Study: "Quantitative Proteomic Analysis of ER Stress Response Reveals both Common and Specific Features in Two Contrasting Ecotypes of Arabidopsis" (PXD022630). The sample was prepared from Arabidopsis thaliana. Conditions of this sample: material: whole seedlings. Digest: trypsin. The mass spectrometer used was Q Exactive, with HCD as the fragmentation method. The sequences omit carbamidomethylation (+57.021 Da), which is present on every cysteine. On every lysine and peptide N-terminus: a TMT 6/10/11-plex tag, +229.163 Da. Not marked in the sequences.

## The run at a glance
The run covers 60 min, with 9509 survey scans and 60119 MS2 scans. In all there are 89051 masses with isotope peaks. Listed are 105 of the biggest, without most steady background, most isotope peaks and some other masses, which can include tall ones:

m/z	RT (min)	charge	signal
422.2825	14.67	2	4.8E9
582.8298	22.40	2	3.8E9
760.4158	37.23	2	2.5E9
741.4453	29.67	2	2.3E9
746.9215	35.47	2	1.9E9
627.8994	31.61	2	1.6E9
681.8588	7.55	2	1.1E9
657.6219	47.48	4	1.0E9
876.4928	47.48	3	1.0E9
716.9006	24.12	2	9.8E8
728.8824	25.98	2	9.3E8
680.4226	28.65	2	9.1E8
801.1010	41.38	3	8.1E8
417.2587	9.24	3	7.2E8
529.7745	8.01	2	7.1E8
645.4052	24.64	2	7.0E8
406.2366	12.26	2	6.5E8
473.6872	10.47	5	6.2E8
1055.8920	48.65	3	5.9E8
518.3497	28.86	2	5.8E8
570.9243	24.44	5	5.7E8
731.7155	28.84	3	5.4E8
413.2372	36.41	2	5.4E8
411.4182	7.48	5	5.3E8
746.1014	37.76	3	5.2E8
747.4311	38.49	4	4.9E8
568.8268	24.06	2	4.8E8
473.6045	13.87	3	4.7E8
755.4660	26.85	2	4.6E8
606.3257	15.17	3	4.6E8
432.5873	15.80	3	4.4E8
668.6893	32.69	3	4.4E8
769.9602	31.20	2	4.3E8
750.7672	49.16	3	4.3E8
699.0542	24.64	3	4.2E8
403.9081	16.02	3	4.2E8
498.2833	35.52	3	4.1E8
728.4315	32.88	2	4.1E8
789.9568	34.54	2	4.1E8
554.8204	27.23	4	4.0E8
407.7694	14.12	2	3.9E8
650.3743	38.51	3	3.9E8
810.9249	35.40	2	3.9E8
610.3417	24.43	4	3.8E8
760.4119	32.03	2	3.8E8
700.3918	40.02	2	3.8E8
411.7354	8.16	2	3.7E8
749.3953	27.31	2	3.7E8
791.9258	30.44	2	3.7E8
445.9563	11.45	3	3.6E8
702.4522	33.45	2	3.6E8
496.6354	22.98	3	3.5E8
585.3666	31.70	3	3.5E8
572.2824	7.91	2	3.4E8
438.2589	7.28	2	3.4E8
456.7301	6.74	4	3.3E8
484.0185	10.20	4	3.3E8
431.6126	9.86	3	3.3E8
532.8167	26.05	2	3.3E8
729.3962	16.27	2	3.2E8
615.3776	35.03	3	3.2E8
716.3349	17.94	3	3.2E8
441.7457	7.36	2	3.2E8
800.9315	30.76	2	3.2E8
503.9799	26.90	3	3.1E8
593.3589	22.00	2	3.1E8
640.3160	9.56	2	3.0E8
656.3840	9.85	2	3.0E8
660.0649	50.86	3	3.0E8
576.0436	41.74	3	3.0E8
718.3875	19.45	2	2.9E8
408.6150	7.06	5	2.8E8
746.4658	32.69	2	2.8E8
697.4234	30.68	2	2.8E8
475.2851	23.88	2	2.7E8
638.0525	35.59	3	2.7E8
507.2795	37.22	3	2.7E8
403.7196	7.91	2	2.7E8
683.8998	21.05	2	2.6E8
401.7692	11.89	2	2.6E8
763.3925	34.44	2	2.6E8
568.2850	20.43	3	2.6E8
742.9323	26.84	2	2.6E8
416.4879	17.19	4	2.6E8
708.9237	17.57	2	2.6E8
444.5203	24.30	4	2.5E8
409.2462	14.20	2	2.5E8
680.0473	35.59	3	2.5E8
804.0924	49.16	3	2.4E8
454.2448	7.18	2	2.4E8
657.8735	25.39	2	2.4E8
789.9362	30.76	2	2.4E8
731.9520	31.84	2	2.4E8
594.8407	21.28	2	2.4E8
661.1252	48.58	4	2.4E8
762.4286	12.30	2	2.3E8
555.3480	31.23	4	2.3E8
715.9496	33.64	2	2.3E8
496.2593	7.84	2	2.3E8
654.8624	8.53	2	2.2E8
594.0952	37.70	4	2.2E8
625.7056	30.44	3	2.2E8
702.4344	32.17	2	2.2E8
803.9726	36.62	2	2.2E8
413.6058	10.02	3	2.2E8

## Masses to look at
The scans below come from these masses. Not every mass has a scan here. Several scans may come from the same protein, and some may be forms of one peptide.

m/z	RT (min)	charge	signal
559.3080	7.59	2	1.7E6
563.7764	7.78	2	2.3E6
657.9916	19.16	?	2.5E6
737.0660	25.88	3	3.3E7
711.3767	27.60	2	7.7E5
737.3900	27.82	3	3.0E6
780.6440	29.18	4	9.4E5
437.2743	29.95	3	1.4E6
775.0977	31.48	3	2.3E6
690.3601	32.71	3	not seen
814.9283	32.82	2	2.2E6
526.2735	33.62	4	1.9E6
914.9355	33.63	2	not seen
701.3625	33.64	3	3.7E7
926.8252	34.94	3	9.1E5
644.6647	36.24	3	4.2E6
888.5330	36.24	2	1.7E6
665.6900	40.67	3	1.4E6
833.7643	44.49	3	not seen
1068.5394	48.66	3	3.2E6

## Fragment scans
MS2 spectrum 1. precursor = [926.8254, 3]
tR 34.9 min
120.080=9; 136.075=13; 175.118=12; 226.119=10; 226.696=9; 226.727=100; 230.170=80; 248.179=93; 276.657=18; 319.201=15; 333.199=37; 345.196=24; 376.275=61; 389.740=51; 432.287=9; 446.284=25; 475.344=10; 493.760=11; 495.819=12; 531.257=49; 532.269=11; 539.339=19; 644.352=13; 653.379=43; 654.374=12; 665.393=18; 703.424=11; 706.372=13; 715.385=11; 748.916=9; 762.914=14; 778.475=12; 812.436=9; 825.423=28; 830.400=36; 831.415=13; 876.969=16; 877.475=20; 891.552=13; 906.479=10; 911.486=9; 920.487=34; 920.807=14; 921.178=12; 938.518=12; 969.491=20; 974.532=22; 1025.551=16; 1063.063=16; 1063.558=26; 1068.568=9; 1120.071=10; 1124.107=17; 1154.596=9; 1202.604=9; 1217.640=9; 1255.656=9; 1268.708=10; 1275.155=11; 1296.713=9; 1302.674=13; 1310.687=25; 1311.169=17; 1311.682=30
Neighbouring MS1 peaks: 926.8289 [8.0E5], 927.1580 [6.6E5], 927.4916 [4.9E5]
Leading candidate: GAHGIIIVYDVTDEESFNNVK
Estimated confidence: 98%
Lower-ranked matches: none
From: Ras-related protein RABD2a (RABD2A, P28188)
Matched peaks: 376.28 is y1, 475.34 is y2, 703.42 is y4, 276.66 is b4++, 665.39 is b5, 333.20 is b5++, 778.48 is b6, 389.74 is b6++, 891.55 is b7, 446.28 is b7++, 495.82 is b8++, 1268.71 is b10, 920.49 is y6-NH3, 1202.60 is y19-NH3++, 920.81 is precursor-H2O+++, 120.08 is immonium F, 136.08 is immonium Y, 230.17 is whole tag
Probable second peptide in the scan: DADLADRPQLSIVESIGDNYK [z=3] - 531.26 is b3, 539.34 is y2, 644.35 is b4, 653.38 is y3, 715.39 is b5, 825.42 is y5, 830.40 is b6, 938.52 is y6, 1025.55 is y7, 1154.60 is y8

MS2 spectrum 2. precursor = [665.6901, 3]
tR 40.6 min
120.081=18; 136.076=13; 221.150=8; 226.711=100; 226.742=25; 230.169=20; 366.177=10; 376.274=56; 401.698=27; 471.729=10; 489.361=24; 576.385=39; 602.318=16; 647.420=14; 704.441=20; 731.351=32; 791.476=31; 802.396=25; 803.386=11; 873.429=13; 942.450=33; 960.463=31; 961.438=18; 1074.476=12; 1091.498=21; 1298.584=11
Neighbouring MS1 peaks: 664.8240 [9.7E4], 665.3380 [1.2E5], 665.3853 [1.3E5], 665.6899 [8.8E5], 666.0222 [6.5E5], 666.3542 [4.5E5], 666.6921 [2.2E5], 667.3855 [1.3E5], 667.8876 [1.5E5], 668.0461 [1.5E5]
Leading candidate: GWEEAASMLSGASIK
Estimated confidence: 99%
Lower-ranked matches: none
From: Uncharacterized protein At3g52155, chloroplastic (At3g52155, Q94BY1)
Matched peaks: 376.27 is y1, 489.36 is y2, 576.39 is y3, 647.42 is y4, 704.44 is y5, 791.48 is y6, 602.32 is b3, 731.35 is b4, 802.40 is b5, 873.43 is b6, 960.46 is b7, 1091.50 is b8, 942.45 is b7-H2O, 230.17 is whole tag, 803.39 is b5 isotope

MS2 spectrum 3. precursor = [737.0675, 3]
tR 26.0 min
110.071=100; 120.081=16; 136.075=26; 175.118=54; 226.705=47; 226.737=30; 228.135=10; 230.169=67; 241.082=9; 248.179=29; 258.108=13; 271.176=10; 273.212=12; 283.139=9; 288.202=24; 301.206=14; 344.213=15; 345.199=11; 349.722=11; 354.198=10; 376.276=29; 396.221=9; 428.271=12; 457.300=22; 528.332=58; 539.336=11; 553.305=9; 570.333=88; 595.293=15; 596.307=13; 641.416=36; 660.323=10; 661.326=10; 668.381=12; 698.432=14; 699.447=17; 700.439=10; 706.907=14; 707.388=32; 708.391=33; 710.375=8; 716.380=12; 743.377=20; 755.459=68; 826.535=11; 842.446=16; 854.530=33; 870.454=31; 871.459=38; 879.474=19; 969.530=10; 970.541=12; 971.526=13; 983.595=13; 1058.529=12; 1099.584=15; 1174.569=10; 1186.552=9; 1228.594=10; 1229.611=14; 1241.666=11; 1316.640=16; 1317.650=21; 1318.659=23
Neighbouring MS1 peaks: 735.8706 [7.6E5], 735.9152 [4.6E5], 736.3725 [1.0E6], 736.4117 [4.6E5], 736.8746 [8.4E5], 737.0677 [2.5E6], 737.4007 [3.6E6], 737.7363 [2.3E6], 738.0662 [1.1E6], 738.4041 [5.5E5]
Leading candidate: NIAIGGVQEEVYHPNALR
Estimated confidence: 99%
Lower-ranked matches: none
From: Aquaporin TIP1-2 (TIP1-2, Q41963)
Matched peaks: 175.12 is y1, 288.20 is y2, 570.33 is y5, 707.39 is y6, 354.20 is y6++, 870.45 is y7, 969.53 is y8, 344.21 is b1, 457.30 is b2, 528.33 is b3, 641.42 is b4, 698.43 is b5, 755.46 is b6, 854.53 is b7, 271.18 is y2-NH3, 553.31 is y5-NH3, 826.54 is a7, 228.14 is internal VQ, 258.11 is internal QE, 283.14 is internal PNA, 396.22 is internal PNAL, 110.07 is immonium H, 136.08 is immonium Y, 230.17 is whole tag, 970.54 is y8 isotope

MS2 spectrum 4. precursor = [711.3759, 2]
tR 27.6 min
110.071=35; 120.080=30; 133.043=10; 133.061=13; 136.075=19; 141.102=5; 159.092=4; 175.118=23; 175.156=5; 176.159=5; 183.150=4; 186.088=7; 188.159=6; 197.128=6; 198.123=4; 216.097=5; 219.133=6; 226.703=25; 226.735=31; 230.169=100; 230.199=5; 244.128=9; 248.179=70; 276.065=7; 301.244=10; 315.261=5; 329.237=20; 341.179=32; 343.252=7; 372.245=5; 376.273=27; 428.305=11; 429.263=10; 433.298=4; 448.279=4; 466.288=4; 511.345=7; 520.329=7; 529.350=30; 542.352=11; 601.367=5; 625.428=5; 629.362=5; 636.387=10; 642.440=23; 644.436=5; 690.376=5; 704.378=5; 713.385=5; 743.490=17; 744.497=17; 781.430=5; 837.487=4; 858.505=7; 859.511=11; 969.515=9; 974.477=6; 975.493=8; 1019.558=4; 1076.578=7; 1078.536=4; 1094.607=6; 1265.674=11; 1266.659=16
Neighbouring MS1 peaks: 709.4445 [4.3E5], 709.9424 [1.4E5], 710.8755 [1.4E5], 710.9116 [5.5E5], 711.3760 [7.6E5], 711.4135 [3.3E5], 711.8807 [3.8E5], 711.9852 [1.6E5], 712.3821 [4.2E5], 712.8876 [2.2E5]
Leading candidate: VVTITDCGQLS
Estimated confidence: 99%
Lower-ranked matches: none
From: Peptidyl-prolyl cis-trans isomerase CYP18-4 (CYP18-4, Q42406)
Matched peaks: 219.13 is y2, 329.24 is b1, 428.31 is b2, 529.35 is b3, 642.44 is b4, 743.49 is b5, 858.51 is b6, 511.35 is b3-H2O, 301.24 is a1, 133.04 is immonium C(cam), 230.17 is whole tag

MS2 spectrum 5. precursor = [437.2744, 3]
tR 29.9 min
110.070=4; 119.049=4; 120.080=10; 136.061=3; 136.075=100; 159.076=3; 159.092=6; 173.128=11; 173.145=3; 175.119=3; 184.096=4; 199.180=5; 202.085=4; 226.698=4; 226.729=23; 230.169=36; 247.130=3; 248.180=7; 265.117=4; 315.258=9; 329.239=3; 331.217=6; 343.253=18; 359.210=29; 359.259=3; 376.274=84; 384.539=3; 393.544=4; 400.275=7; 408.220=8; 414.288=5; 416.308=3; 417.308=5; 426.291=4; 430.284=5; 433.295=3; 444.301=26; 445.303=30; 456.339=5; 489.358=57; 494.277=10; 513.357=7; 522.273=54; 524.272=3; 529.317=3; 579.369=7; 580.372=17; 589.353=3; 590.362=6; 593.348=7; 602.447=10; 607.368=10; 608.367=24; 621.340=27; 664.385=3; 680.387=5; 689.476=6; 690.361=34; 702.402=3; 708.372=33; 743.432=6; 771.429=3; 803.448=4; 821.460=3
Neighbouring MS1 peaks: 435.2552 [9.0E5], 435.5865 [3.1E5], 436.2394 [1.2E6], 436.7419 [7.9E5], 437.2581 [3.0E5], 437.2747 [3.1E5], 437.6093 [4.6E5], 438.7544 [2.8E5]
Leading candidate: EYVSLLK
Estimated confidence: 95%
Lower-ranked matches: none
From: Photosystem I reaction center subunit V, chloroplastic (PSAG, Q9S7N7)
Matched peaks: 376.27 is y1, 489.36 is y2, 602.45 is y3, 689.48 is y4, 359.21 is b1, 522.27 is b2, 621.34 is b3, 708.37 is b4, 821.46 is b5, 690.36 is b4-H2O, 803.45 is b5-H2O, 331.22 is a1, 494.28 is a2, 593.35 is a3, 680.39 is a4, 136.08 is immonium Y, 230.17 is whole tag

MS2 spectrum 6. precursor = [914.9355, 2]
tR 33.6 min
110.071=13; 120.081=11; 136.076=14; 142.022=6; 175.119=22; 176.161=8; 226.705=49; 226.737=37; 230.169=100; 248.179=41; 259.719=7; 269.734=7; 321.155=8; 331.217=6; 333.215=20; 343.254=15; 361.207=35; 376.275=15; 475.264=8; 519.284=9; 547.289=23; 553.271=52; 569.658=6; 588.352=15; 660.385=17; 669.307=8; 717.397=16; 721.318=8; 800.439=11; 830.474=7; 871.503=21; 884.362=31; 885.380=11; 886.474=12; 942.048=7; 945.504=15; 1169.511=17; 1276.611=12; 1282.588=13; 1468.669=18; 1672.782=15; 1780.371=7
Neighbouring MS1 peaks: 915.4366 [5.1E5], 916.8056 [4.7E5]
Leading candidate: MWLGLDSEDSQYR
Estimated confidence: 99%
Lower-ranked matches: none
From: Protein ACCUMULATION AND REPLICATION OF CHLOROPLASTS 6, chloroplastic (ARC6, Q9FIG9)
Matched peaks: 175.12 is y1, 553.27 is y4, 884.36 is y7, 1169.51 is y10, 1282.59 is y11, 1468.67 is y12, 361.21 is b1, 547.29 is b2, 717.40 is b4, 830.47 is b5, 945.50 is b6, 1276.61 is b9, 321.16 is y2-NH3, 333.22 is a1, 136.08 is immonium Y, 230.17 is whole tag, 885.38 is y7 isotope

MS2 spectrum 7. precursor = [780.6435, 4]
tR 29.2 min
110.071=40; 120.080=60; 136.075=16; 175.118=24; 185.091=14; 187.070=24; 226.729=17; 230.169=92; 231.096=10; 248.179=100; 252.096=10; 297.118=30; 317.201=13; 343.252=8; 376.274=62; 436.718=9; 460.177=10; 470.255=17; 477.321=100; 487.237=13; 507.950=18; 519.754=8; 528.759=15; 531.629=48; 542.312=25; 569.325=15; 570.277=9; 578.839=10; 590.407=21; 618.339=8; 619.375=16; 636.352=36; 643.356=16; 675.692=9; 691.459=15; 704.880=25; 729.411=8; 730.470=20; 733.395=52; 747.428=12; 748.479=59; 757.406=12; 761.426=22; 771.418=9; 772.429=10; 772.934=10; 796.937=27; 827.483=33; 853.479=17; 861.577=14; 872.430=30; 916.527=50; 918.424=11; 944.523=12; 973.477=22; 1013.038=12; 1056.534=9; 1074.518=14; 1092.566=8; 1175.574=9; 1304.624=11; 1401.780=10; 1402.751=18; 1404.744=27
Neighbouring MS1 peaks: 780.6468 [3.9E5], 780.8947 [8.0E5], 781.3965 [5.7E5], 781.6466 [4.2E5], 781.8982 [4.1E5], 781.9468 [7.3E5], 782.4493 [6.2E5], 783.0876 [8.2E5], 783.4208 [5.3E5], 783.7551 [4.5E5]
Leading candidate: SPQTNDTTTEGTSSATESSFIGTITK
Estimated confidence: 99%
Lower-ranked matches: none
From: Phosphatidylinositol 3,4,5-trisphosphate 3-phosphatase and protein-tyrosine-phosphatase PTEN2A (PTEN2A, Q9LT75)
Matched peaks: 376.27 is y1, 477.32 is y2, 590.41 is y3, 691.46 is y4, 748.48 is y5, 317.20 is b1, 542.31 is b3, 643.36 is b4, 757.41 is b5, 872.43 is b6, 973.48 is b7, 1074.52 is b8, 1175.57 is b9, 1304.62 is b10, 730.47 is y5-H2O, 733.40 is y12-H2O++, 1056.53 is b8-H2O, 729.41 is a5, 187.07 is internal EG, 231.10 is internal TE, 120.08 is immonium F, 230.17 is whole tag

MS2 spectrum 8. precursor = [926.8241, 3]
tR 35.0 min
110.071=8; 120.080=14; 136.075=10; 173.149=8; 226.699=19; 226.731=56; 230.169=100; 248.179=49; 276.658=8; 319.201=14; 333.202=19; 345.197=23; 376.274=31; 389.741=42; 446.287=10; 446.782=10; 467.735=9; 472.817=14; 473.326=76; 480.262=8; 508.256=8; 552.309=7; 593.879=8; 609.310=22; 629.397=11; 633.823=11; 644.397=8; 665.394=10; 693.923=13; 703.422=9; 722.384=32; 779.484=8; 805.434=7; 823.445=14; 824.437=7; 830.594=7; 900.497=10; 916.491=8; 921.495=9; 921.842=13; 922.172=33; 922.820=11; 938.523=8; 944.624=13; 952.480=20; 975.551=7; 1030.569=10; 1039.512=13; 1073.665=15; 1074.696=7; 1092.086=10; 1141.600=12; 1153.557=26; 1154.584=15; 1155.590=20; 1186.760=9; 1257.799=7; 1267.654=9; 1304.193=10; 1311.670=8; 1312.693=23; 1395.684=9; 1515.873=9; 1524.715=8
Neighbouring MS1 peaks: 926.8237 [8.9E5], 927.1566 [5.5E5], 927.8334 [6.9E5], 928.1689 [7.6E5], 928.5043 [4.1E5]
Same precursor as scan 1 and at about the same time. The peaks in common include scan 1's b4++, b5, b5++, b6++, b7++, y1 and y4.
Leading candidate: GAHGIIIVYDVTDEESFNNVK
Estimated confidence: 90%
Lower-ranked matches: none
From: Ras-related protein RABD2a (RABD2A, P28188)
Matched peaks: 376.27 is y1, 703.42 is y4, 552.31 is b4, 276.66 is b4++, 665.39 is b5, 333.20 is b5++, 389.74 is b6++, 446.29 is b7++, 110.07 is immonium H, 120.08 is immonium F, 136.08 is immonium Y, 230.17 is whole tag, 446.78 is b7++ isotope

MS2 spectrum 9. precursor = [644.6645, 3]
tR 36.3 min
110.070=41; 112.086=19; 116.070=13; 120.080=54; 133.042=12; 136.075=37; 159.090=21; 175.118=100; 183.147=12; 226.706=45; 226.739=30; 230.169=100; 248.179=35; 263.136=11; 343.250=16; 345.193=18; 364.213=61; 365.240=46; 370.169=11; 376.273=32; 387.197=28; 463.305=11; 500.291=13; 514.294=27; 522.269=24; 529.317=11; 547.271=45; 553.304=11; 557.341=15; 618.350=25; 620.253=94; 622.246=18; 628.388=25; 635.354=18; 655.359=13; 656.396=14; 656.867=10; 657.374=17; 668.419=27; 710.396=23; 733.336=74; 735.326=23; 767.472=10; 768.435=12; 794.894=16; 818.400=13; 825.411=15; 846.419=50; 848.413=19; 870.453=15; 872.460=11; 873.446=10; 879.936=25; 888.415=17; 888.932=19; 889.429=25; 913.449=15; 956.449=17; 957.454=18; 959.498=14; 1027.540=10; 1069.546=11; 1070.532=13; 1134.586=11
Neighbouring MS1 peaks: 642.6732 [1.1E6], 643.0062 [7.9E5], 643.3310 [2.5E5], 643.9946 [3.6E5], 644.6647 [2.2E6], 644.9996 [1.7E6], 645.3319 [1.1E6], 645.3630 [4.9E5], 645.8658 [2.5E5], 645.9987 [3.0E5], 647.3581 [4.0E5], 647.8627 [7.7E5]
Leading candidate: DCDLLIMDALRPDR
Estimated confidence: 99%
Lower-ranked matches: none
From: Metallo-beta-lactamase domain-containing protein (AN1_LOCUS12735, A0A654F6W7)
Matched peaks: 175.12 is y1, 387.20 is y3, 364.21 is y6++, 656.87 is y11++, 345.19 is b1, 620.25 is b3, 733.34 is b4, 846.42 is b5, 959.50 is b6, 370.17 is y3-NH3, 710.40 is y6-NH3, 825.41 is y7-NH3, 956.45 is y8-NH3, 1069.55 is y9-NH3, 112.09 is immonium R-NH3, 133.04 is immonium C(cam), 230.17 is whole tag, 957.45 is y8-NH3 isotope, 1070.53 is y9-NH3 isotope

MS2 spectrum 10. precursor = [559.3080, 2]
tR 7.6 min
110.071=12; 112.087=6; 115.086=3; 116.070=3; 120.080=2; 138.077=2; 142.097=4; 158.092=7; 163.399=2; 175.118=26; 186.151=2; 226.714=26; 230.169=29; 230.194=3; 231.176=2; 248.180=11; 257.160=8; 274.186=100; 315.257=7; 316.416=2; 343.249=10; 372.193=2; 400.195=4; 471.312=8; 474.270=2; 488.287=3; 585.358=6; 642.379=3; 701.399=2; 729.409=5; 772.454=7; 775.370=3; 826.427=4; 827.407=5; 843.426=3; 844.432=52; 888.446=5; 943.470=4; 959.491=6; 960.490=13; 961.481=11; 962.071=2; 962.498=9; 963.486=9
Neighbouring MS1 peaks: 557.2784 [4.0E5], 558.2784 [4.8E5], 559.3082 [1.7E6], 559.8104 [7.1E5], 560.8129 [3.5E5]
Leading candidate: LQNGSDVR
Estimated confidence: 99%
Lower-ranked matches: none
From: phosphoglucomutase (alpha-D-glucose-1,6-bisphosphate-dependent) (AT9943_LOCUS5174, A0A7G2E3S3)
Matched peaks: 175.12 is y1, 274.19 is y2, 775.37 is y7, 343.25 is b1, 471.31 is b2, 585.36 is b3, 642.38 is b4, 729.41 is b5, 844.43 is b6, 158.09 is y1-NH3, 257.16 is y2-NH3, 372.19 is y3-NH3, 826.43 is b6-H2O, 827.41 is b6-NH3, 315.26 is a1, 112.09 is immonium R-NH3, 230.17 is whole tag, 231.18 is whole tag isotope

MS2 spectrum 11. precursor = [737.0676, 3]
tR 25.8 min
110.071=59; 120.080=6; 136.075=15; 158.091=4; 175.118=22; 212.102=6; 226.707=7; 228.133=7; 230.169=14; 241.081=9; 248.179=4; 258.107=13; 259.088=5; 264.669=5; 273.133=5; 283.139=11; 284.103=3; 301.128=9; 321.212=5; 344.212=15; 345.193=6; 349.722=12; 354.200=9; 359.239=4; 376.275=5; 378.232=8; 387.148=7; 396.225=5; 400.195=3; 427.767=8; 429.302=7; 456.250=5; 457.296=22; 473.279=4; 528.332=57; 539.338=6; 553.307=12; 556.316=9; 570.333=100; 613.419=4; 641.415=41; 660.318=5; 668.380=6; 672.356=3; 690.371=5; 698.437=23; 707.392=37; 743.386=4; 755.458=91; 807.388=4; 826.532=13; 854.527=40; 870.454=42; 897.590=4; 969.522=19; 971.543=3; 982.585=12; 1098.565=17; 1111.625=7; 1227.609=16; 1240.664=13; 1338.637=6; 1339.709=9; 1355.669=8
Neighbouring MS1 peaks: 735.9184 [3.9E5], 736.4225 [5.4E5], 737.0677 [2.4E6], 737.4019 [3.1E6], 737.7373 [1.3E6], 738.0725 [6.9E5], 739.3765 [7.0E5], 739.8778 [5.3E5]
Same precursor as scan 3 and at about the same time. The peaks in common include that scan's b6, b7, y1, y5, y6, y6++, y7 and y8.
Leading candidate: NIAIGGVQEEVYHPNALR
Estimated confidence: 99%
Lower-ranked matches: none
From: Aquaporin TIP1-2 (TIP1-2, Q41963)
Matched peaks: 175.12 is y1, 359.24 is y3, 473.28 is y4, 570.33 is y5, 707.39 is y6, 354.20 is y6++, 870.45 is y7, 969.52 is y8, 1098.57 is y9, 1227.61 is y10, 1355.67 is y11, 344.21 is b1, 457.30 is b2, 528.33 is b3, 641.42 is b4, 698.44 is b5, 755.46 is b6, 854.53 is b7, 982.59 is b8, 1111.63 is b9, 1240.66 is b10, 158.09 is y1-NH3, 456.25 is y4-NH3, 553.31 is y5-NH3, 690.37 is y6-NH3, 1338.64 is y11-NH3, 429.30 is a2, 613.42 is a4, 826.53 is a7, 212.10 is internal PN, 228.13 is internal VQ, 241.08 is internal EE-H2O, 258.11 is internal QE, 259.09 is internal EE, 273.13 is internal YH-CO, 283.14 is internal PNA, 301.13 is internal YH, 387.15 is internal QEE, 396.23 is internal PNAL, 400.20 is internal VYH, 110.07 is immonium H, 136.08 is immonium Y, 230.17 is whole tag

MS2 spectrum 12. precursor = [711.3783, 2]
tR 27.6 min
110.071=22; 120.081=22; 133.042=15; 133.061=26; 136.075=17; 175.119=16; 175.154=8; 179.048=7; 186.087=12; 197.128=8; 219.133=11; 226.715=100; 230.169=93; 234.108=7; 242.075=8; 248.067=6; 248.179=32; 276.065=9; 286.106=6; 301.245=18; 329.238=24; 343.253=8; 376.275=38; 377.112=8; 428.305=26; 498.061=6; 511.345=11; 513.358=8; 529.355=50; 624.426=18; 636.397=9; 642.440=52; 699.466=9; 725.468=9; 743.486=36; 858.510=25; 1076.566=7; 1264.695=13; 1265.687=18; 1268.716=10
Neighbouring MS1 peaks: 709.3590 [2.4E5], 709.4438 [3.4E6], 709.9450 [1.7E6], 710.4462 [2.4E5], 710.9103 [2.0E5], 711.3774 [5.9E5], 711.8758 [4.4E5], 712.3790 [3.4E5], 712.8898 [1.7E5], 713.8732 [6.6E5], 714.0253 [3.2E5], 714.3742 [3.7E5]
The same precursor as scan 4 and at about the same time. Shared peaks include scan 4's b1, b2, b3, b4, b5, b6 and y2.
Leading candidate: VVTITDCGQLS
Estimated confidence: 99%
Lower-ranked matches: none
From: Peptidyl-prolyl cis-trans isomerase CYP18-4 (CYP18-4, Q42406)
Matched peaks: 219.13 is y2, 329.24 is b1, 428.31 is b2, 529.36 is b3, 642.44 is b4, 743.49 is b5, 858.51 is b6, 511.35 is b3-H2O, 624.43 is b4-H2O, 725.47 is b5-H2O, 301.25 is a1, 377.11 is internal TDC, 133.04 is immonium C(cam), 230.17 is whole tag

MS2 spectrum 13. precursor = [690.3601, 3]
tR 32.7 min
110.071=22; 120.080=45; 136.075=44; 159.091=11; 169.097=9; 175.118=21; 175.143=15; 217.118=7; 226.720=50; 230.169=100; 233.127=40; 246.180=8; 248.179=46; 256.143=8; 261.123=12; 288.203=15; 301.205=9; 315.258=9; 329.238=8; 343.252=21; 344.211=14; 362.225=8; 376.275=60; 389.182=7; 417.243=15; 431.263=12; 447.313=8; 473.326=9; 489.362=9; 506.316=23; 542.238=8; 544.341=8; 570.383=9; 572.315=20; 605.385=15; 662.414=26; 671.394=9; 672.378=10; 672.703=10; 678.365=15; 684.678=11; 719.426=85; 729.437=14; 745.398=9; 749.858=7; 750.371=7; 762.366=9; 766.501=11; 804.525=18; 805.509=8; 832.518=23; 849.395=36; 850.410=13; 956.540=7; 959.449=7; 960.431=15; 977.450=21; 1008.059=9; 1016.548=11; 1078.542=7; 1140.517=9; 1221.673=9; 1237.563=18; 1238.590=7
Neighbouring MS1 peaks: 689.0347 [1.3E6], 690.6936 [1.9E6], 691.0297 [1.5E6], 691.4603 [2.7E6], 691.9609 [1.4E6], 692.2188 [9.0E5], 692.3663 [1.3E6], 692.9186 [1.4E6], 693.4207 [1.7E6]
Leading candidate: LYVGGIPYQSTEDEIR
Estimated confidence: 99%
Lower-ranked matches: none
From: Phragmoplastin interacting protein 1 (PHIP1, Q9M3B8)
Matched peaks: 175.12 is y1, 288.20 is y2, 417.24 is y3, 762.37 is y6, 849.40 is y7, 977.45 is y8, 1140.52 is y9, 1237.56 is y10, 343.25 is b1, 506.32 is b2, 605.39 is b3, 662.41 is b4, 719.43 is b5, 832.52 is b6, 959.45 is y8-H2O, 960.43 is y8-NH3, 315.26 is a1, 804.53 is a6, 684.68 is precursor-NH3+++, 389.18 is internal PYQ, 136.08 is immonium Y, 230.17 is whole tag, 850.41 is y7 isotope

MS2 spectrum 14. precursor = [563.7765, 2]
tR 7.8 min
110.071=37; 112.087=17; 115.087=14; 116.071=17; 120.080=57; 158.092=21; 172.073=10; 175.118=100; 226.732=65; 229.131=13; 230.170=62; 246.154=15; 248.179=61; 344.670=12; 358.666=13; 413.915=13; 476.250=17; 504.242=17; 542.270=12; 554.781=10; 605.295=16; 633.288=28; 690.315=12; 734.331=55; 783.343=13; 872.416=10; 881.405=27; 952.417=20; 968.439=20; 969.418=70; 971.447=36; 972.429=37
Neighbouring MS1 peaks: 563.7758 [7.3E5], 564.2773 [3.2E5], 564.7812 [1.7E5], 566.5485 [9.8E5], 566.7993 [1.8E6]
Leading candidate: NCETFAR
Estimated confidence: 99%
Lower-ranked matches: none
From: Phragmoplastin interacting protein 1 (PHIP1, Q9M3B8)
Matched peaks: 175.12 is y1, 246.15 is y2, 783.34 is y6, 504.24 is b2, 633.29 is b3, 734.33 is b4, 881.41 is b5, 158.09 is y1-NH3, 229.13 is y2-NH3, 476.25 is a2, 605.30 is a3, 554.78 is precursor-H2O++, 112.09 is immonium R-NH3, 120.08 is immonium F, 230.17 is whole tag

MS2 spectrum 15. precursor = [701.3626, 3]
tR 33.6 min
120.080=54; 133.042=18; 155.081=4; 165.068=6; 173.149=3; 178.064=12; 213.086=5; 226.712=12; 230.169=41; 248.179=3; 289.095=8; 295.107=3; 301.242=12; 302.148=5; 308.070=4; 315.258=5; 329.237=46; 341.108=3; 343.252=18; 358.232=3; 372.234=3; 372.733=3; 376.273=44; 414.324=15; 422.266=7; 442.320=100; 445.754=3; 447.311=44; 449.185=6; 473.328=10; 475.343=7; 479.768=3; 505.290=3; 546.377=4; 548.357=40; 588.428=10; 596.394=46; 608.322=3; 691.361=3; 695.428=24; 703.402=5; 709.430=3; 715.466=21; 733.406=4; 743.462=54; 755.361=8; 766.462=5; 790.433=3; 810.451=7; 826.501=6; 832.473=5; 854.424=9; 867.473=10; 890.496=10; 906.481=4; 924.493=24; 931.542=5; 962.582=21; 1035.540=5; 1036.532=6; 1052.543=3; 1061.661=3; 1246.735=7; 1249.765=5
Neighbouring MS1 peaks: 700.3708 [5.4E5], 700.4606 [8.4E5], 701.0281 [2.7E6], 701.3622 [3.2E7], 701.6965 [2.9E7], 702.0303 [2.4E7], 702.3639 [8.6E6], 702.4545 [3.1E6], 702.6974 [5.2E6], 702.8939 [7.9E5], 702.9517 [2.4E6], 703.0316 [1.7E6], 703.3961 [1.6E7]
Leading candidate: VIPGFM[Oxidation]CQGGDFTAK
Estimated confidence: 99%
Lower-ranked matches: none
From: Peptidyl-prolyl cis-trans isomerase CYP18-4 (CYP18-4, Q42406)
Matched peaks: 376.27 is y1, 447.31 is y2, 548.36 is y3, 695.43 is y4, 810.45 is y5, 867.47 is y6, 924.49 is y7, 1052.54 is y8, 329.24 is b1, 442.32 is b2, 596.39 is b4, 743.46 is b5, 890.50 is b6, 906.48 is y7-H2O, 826.50 is b6-CH4SO, 301.24 is a1, 414.32 is a2, 715.47 is a5, 155.08 is internal PG, 289.10 is internal CQ, 295.11 is internal FM[Oxidation], 302.15 is internal PGF, 308.07 is internal M[Oxidation]C, 449.19 is internal PGFM[Oxidation], 120.08 is immonium F, 133.04 is immonium C(cam), 230.17 is whole tag

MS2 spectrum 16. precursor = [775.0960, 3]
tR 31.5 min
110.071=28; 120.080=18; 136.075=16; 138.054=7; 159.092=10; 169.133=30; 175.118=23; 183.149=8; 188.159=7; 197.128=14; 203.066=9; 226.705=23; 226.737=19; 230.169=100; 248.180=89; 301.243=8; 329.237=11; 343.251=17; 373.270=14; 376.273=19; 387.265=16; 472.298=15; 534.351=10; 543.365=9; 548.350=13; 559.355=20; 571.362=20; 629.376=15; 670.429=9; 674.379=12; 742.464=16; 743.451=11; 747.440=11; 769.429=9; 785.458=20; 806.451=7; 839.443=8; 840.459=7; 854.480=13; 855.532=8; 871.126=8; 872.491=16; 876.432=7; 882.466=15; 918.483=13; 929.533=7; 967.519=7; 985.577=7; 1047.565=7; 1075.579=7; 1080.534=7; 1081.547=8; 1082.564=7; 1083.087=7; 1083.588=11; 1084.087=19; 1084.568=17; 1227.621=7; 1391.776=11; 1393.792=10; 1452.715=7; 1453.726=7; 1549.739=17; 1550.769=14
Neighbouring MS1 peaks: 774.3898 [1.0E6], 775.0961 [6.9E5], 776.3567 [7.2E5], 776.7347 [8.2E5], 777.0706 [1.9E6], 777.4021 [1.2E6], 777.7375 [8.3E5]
Leading candidate: VSKPPQFGFSDDALISR at M+1
Estimated confidence: 99%
Lower-ranked matches: none
From: Protein ACCUMULATION AND REPLICATION OF CHLOROPLASTS 6, chloroplastic (ARC6, Q9FIG9)
Matched peaks: 175.12 is y1, 559.36 is y5, 674.38 is y6, 876.43 is y8, 1080.53 is y10, 1227.62 is y11, 1452.72 is y13, 1549.74 is y14, 329.24 is b1, 387.27 is b3++, 548.35 is b6++, 882.47 is b12++, 301.24 is a1, 120.08 is immonium F, 230.17 is whole tag, 1081.55 is y10 isotope, 1082.56 is y10 2nd isotope, 1453.73 is y13 isotope

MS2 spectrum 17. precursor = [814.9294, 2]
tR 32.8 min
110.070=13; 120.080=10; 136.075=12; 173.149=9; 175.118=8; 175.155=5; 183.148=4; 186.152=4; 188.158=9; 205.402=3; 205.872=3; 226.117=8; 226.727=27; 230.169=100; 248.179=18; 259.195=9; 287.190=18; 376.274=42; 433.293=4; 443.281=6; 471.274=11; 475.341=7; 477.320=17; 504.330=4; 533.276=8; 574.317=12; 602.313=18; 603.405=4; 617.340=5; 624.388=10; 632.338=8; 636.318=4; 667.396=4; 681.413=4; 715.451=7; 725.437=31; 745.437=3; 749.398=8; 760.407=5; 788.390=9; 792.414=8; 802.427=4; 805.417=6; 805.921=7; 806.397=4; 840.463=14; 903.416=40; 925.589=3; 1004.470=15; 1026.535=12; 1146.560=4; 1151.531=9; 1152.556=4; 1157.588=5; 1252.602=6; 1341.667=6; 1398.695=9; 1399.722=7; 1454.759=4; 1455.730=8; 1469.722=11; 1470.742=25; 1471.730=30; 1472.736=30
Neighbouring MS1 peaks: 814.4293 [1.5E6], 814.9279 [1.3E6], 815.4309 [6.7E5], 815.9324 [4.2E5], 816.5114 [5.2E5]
Leading candidate: GPSMWDTFTK at M+1
Estimated confidence: 99%
Lower-ranked matches: none
From: Beta-D-glucopyranosyl abscisate beta-glucosidase (BGLU18, Q9SE50)
Matched peaks: 376.27 is y1, 477.32 is y2, 624.39 is y3, 725.44 is y4, 840.46 is y5, 1026.54 is y6, 1157.59 is y7, 1341.67 is y9, 287.19 is b1, 471.27 is b3, 602.31 is b4, 788.39 is b5, 903.42 is b6, 1004.47 is b7, 1151.53 is b8, 259.20 is a1, 443.28 is a3, 574.32 is a4, 760.41 is a5, 805.42 is precursor-H2O++, 805.92 is precursor-NH3++, 120.08 is immonium F, 230.17 is whole tag

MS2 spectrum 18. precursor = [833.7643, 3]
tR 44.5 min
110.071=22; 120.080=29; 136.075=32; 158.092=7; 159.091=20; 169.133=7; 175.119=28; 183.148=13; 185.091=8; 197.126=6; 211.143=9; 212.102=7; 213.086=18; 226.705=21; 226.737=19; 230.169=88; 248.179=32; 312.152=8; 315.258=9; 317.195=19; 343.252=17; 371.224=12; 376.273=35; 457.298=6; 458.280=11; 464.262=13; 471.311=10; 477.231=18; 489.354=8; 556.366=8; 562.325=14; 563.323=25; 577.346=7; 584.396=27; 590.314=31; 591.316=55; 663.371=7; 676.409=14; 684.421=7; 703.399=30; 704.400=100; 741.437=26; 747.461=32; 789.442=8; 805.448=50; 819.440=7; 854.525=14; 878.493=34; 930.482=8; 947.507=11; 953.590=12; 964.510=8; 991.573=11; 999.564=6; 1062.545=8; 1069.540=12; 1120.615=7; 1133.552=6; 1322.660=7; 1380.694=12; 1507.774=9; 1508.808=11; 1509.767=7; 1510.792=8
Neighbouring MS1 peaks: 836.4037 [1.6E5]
Leading candidate: LQLYMLENTTDQNQLFAAR at M+1
Estimated confidence: 95%
Lower-ranked matches: none
From: Putative RNA polymerase II subunit B1 CTD phosphatase RPAP2 homolog (At5g26760, F4K1B1)
Matched peaks: 175.12 is y1, 317.20 is y3, 464.26 is y4, 577.35 is y5, 819.44 is y7, 947.51 is y8, 1062.55 is y9, 343.25 is b1, 471.31 is b2, 584.40 is b3, 747.46 is b4, 878.49 is b5, 991.57 is b6, 1120.62 is b7, 158.09 is y1-NH3, 930.48 is y8-NH3, 1069.54 is y18-H2O++, 315.26 is a1, 120.08 is immonium F, 136.08 is immonium Y, 230.17 is whole tag

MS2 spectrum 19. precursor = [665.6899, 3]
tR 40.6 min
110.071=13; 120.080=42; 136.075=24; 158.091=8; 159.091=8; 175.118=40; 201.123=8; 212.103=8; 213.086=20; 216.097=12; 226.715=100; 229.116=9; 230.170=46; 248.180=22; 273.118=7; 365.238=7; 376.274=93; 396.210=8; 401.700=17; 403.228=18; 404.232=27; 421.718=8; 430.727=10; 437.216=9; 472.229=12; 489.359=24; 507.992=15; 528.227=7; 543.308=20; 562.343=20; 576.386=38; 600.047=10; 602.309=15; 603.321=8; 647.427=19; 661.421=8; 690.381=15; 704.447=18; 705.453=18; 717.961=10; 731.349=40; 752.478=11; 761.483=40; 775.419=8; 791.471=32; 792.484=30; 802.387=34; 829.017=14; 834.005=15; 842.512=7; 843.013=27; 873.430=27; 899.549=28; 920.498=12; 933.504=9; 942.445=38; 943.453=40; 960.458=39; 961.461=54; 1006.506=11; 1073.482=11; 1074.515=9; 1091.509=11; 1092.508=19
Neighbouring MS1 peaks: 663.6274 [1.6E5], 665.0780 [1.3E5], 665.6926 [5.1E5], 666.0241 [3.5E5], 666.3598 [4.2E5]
Same precursor as scan 2 and at about the same time. Shared peaks include scan 2's b7, b8, y1, y2, y3, y4, y5 and y6.
Leading candidate: GWEEAASMLSGASIK
Estimated confidence: 99%
Lower-ranked matches: none
From: Uncharacterized protein At3g52155, chloroplastic (At3g52155, Q94BY1)
Matched peaks: 376.27 is y1, 489.36 is y2, 576.39 is y3, 647.43 is y4, 704.45 is y5, 791.47 is y6, 602.31 is b3, 731.35 is b4, 802.39 is b5, 873.43 is b6, 960.46 is b7, 1091.51 is b8, 942.45 is b7-H2O, 1073.48 is b8-H2O, 216.10 is internal SGA, 159.09 is immonium W, 230.17 is whole tag, 603.32 is b3 isotope, 792.48 is y6 isotope, 943.45 is b7-H2O isotope

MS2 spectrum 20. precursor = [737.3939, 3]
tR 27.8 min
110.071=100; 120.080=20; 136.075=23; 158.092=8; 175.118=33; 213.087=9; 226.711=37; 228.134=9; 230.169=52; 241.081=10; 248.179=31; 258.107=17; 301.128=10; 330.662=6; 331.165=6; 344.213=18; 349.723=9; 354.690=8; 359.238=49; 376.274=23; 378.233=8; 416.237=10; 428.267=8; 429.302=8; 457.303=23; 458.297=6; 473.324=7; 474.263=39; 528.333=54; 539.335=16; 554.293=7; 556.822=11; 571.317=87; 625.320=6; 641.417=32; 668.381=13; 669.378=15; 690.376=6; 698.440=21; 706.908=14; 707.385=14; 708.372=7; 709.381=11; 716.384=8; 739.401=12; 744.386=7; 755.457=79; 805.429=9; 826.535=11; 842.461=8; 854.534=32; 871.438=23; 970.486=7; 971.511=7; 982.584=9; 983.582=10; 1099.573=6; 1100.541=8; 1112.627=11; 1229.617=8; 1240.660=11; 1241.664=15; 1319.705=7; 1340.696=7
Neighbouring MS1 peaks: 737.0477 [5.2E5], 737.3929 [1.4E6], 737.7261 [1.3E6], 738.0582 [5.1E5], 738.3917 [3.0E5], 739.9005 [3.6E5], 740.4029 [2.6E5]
Against scan 11, this peptide measures about 0.98 Da heavier. Recurring here: scan 11's b4, b5, b6, b7, b8, b10, y1 and y3. Moved by the same mass, divided by the ion's charge: that scan's y4 to 474.26, y5 to 571.32, y6 to 708.37, y6++ to 354.69, y7 to 871.44.
Leading candidate: NIAIGGVQEEVYHPN[Deamidated]ALR
Estimated confidence: 99%
Lower-ranked matches: none
From: Aquaporin TIP1-2 (TIP1-2, Q41963)
Matched peaks: 175.12 is y1, 359.24 is y3, 474.26 is y4, 571.32 is y5, 708.37 is y6, 354.69 is y6++, 871.44 is y7, 344.21 is b1, 457.30 is b2, 528.33 is b3, 641.42 is b4, 698.44 is b5, 755.46 is b6, 854.53 is b7, 982.58 is b8, 1240.66 is b10, 158.09 is y1-NH3, 554.29 is y5-NH3, 429.30 is a2, 826.54 is a7, 213.09 is internal PN[Deamidated], 228.13 is internal VQ, 258.11 is internal QE, 301.13 is internal YH, 110.07 is immonium H, 136.08 is immonium Y, 230.17 is whole tag, 983.58 is b8 isotope, 1241.66 is b10 isotope

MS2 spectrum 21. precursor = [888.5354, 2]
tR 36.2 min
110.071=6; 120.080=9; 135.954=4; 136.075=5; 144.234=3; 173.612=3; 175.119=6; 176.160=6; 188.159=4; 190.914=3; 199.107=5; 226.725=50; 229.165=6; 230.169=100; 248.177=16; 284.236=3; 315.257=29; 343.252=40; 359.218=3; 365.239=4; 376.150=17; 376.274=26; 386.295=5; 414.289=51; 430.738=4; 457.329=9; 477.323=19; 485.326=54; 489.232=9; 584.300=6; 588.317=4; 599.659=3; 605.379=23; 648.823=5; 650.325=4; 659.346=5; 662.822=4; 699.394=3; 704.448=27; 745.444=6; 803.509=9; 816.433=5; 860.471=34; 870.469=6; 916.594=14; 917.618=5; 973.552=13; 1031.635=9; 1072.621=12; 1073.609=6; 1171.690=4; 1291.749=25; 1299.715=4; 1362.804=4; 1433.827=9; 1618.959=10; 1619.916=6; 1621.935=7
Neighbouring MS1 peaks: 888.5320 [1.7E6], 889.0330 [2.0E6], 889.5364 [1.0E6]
Leading candidate: IAAPYDLVVQTK
Estimated confidence: 99%
Lower-ranked matches: none
From: Pyridoxal 5'-phosphate synthase subunit PDX1.1 (PDX11, O80448)
Matched peaks: 376.27 is y1, 477.32 is y2, 605.38 is y3, 704.45 is y4, 803.51 is y5, 916.59 is y6, 1031.64 is y7, 1291.75 is y9, 1433.83 is y11, 343.25 is b1, 414.29 is b2, 485.33 is b3, 745.44 is b5, 860.47 is b6, 973.55 is b7, 1072.62 is b8, 1171.69 is b9, 315.26 is a1, 386.30 is a2, 457.33 is a3, 376.15 is internal PYD, 489.23 is internal PYDL, 136.08 is immonium Y, 230.17 is whole tag, 1073.61 is b8 isotope

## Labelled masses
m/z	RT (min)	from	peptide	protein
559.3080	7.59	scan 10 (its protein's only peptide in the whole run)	LQNGSDVR	phosphoglucomutase (alpha-D-glucose-1,6-bisphosphate-dependent) (A0A7G2E3S3) (rests on one peptide)
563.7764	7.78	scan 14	NCETFAR	PHIP1
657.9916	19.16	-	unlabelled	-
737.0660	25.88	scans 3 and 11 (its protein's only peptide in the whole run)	NIAIGGVQEEVYHPNALR	TIP1-2 (rests on one peptide)
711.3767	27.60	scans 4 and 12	VVTITDCGQLS	CYP18-4
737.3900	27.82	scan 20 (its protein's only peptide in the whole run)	NIAIGGVQEEVYHPN[Deamidated]ALR	TIP1-2 (rests on one peptide)
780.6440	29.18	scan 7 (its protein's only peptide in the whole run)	SPQTNDTTTEGTSSATESSFIGTITK	PTEN2A (rests on one peptide)
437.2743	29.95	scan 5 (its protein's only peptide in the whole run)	EYVSLLK	PSAG (rests on one peptide)
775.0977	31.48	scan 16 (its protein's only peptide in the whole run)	VSKPPQFGFSDDALISR at M+1	ARC6 (rests on one peptide)
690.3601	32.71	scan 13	LYVGGIPYQSTEDEIR	PHIP1
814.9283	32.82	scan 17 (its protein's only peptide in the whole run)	GPSMWDTFTK at M+1	BGLU18 (rests on one peptide)
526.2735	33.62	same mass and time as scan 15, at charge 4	VIPGFM[Oxidation]CQGGDFTAK	CYP18-4
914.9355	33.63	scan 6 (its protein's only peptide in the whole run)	MWLGLDSEDSQYR	ARC6 (rests on one peptide)
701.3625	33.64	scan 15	VIPGFM[Oxidation]CQGGDFTAK	CYP18-4
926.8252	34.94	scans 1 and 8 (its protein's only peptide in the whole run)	GAHGIIIVYDVTDEESFNNVK	RABD2A (rests on one peptide)
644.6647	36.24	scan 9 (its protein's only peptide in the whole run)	DCDLLIMDALRPDR	Metallo-beta-lactamase domain-containing protein (A0A654F6W7) (rests on one peptide)
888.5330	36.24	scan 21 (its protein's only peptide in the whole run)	IAAPYDLVVQTK	PDX11 (rests on one peptide)
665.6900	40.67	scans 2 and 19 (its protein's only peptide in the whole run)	GWEEAASMLSGASIK	At3g52155 (rests on one peptide)
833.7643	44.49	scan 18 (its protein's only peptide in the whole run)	LQLYMLENTTDQNQLFAAR at M+1	At5g26760 (rests on one peptide)
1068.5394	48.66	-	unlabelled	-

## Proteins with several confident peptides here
- Scans 4, 12 and 15: 2 peptides of Peptidyl-prolyl cis-trans isomerase CYP18-4 (CYP18-4, Q42406). These scans cover residues 63-77 and 162-172 of its 172 residues.
- Scans 6 and 16: 2 peptides of Protein ACCUMULATION AND REPLICATION OF CHLOROPLASTS 6, chloroplastic (ARC6, Q9FIG9). These scans cover residues 113-129 and 423-435 of its 801 residues.
- Scans 13 and 14: 2 peptides of Phragmoplastin interacting protein 1 (PHIP1, Q9M3B8). These scans cover residues 55-61 and 163-178 of its 597 residues.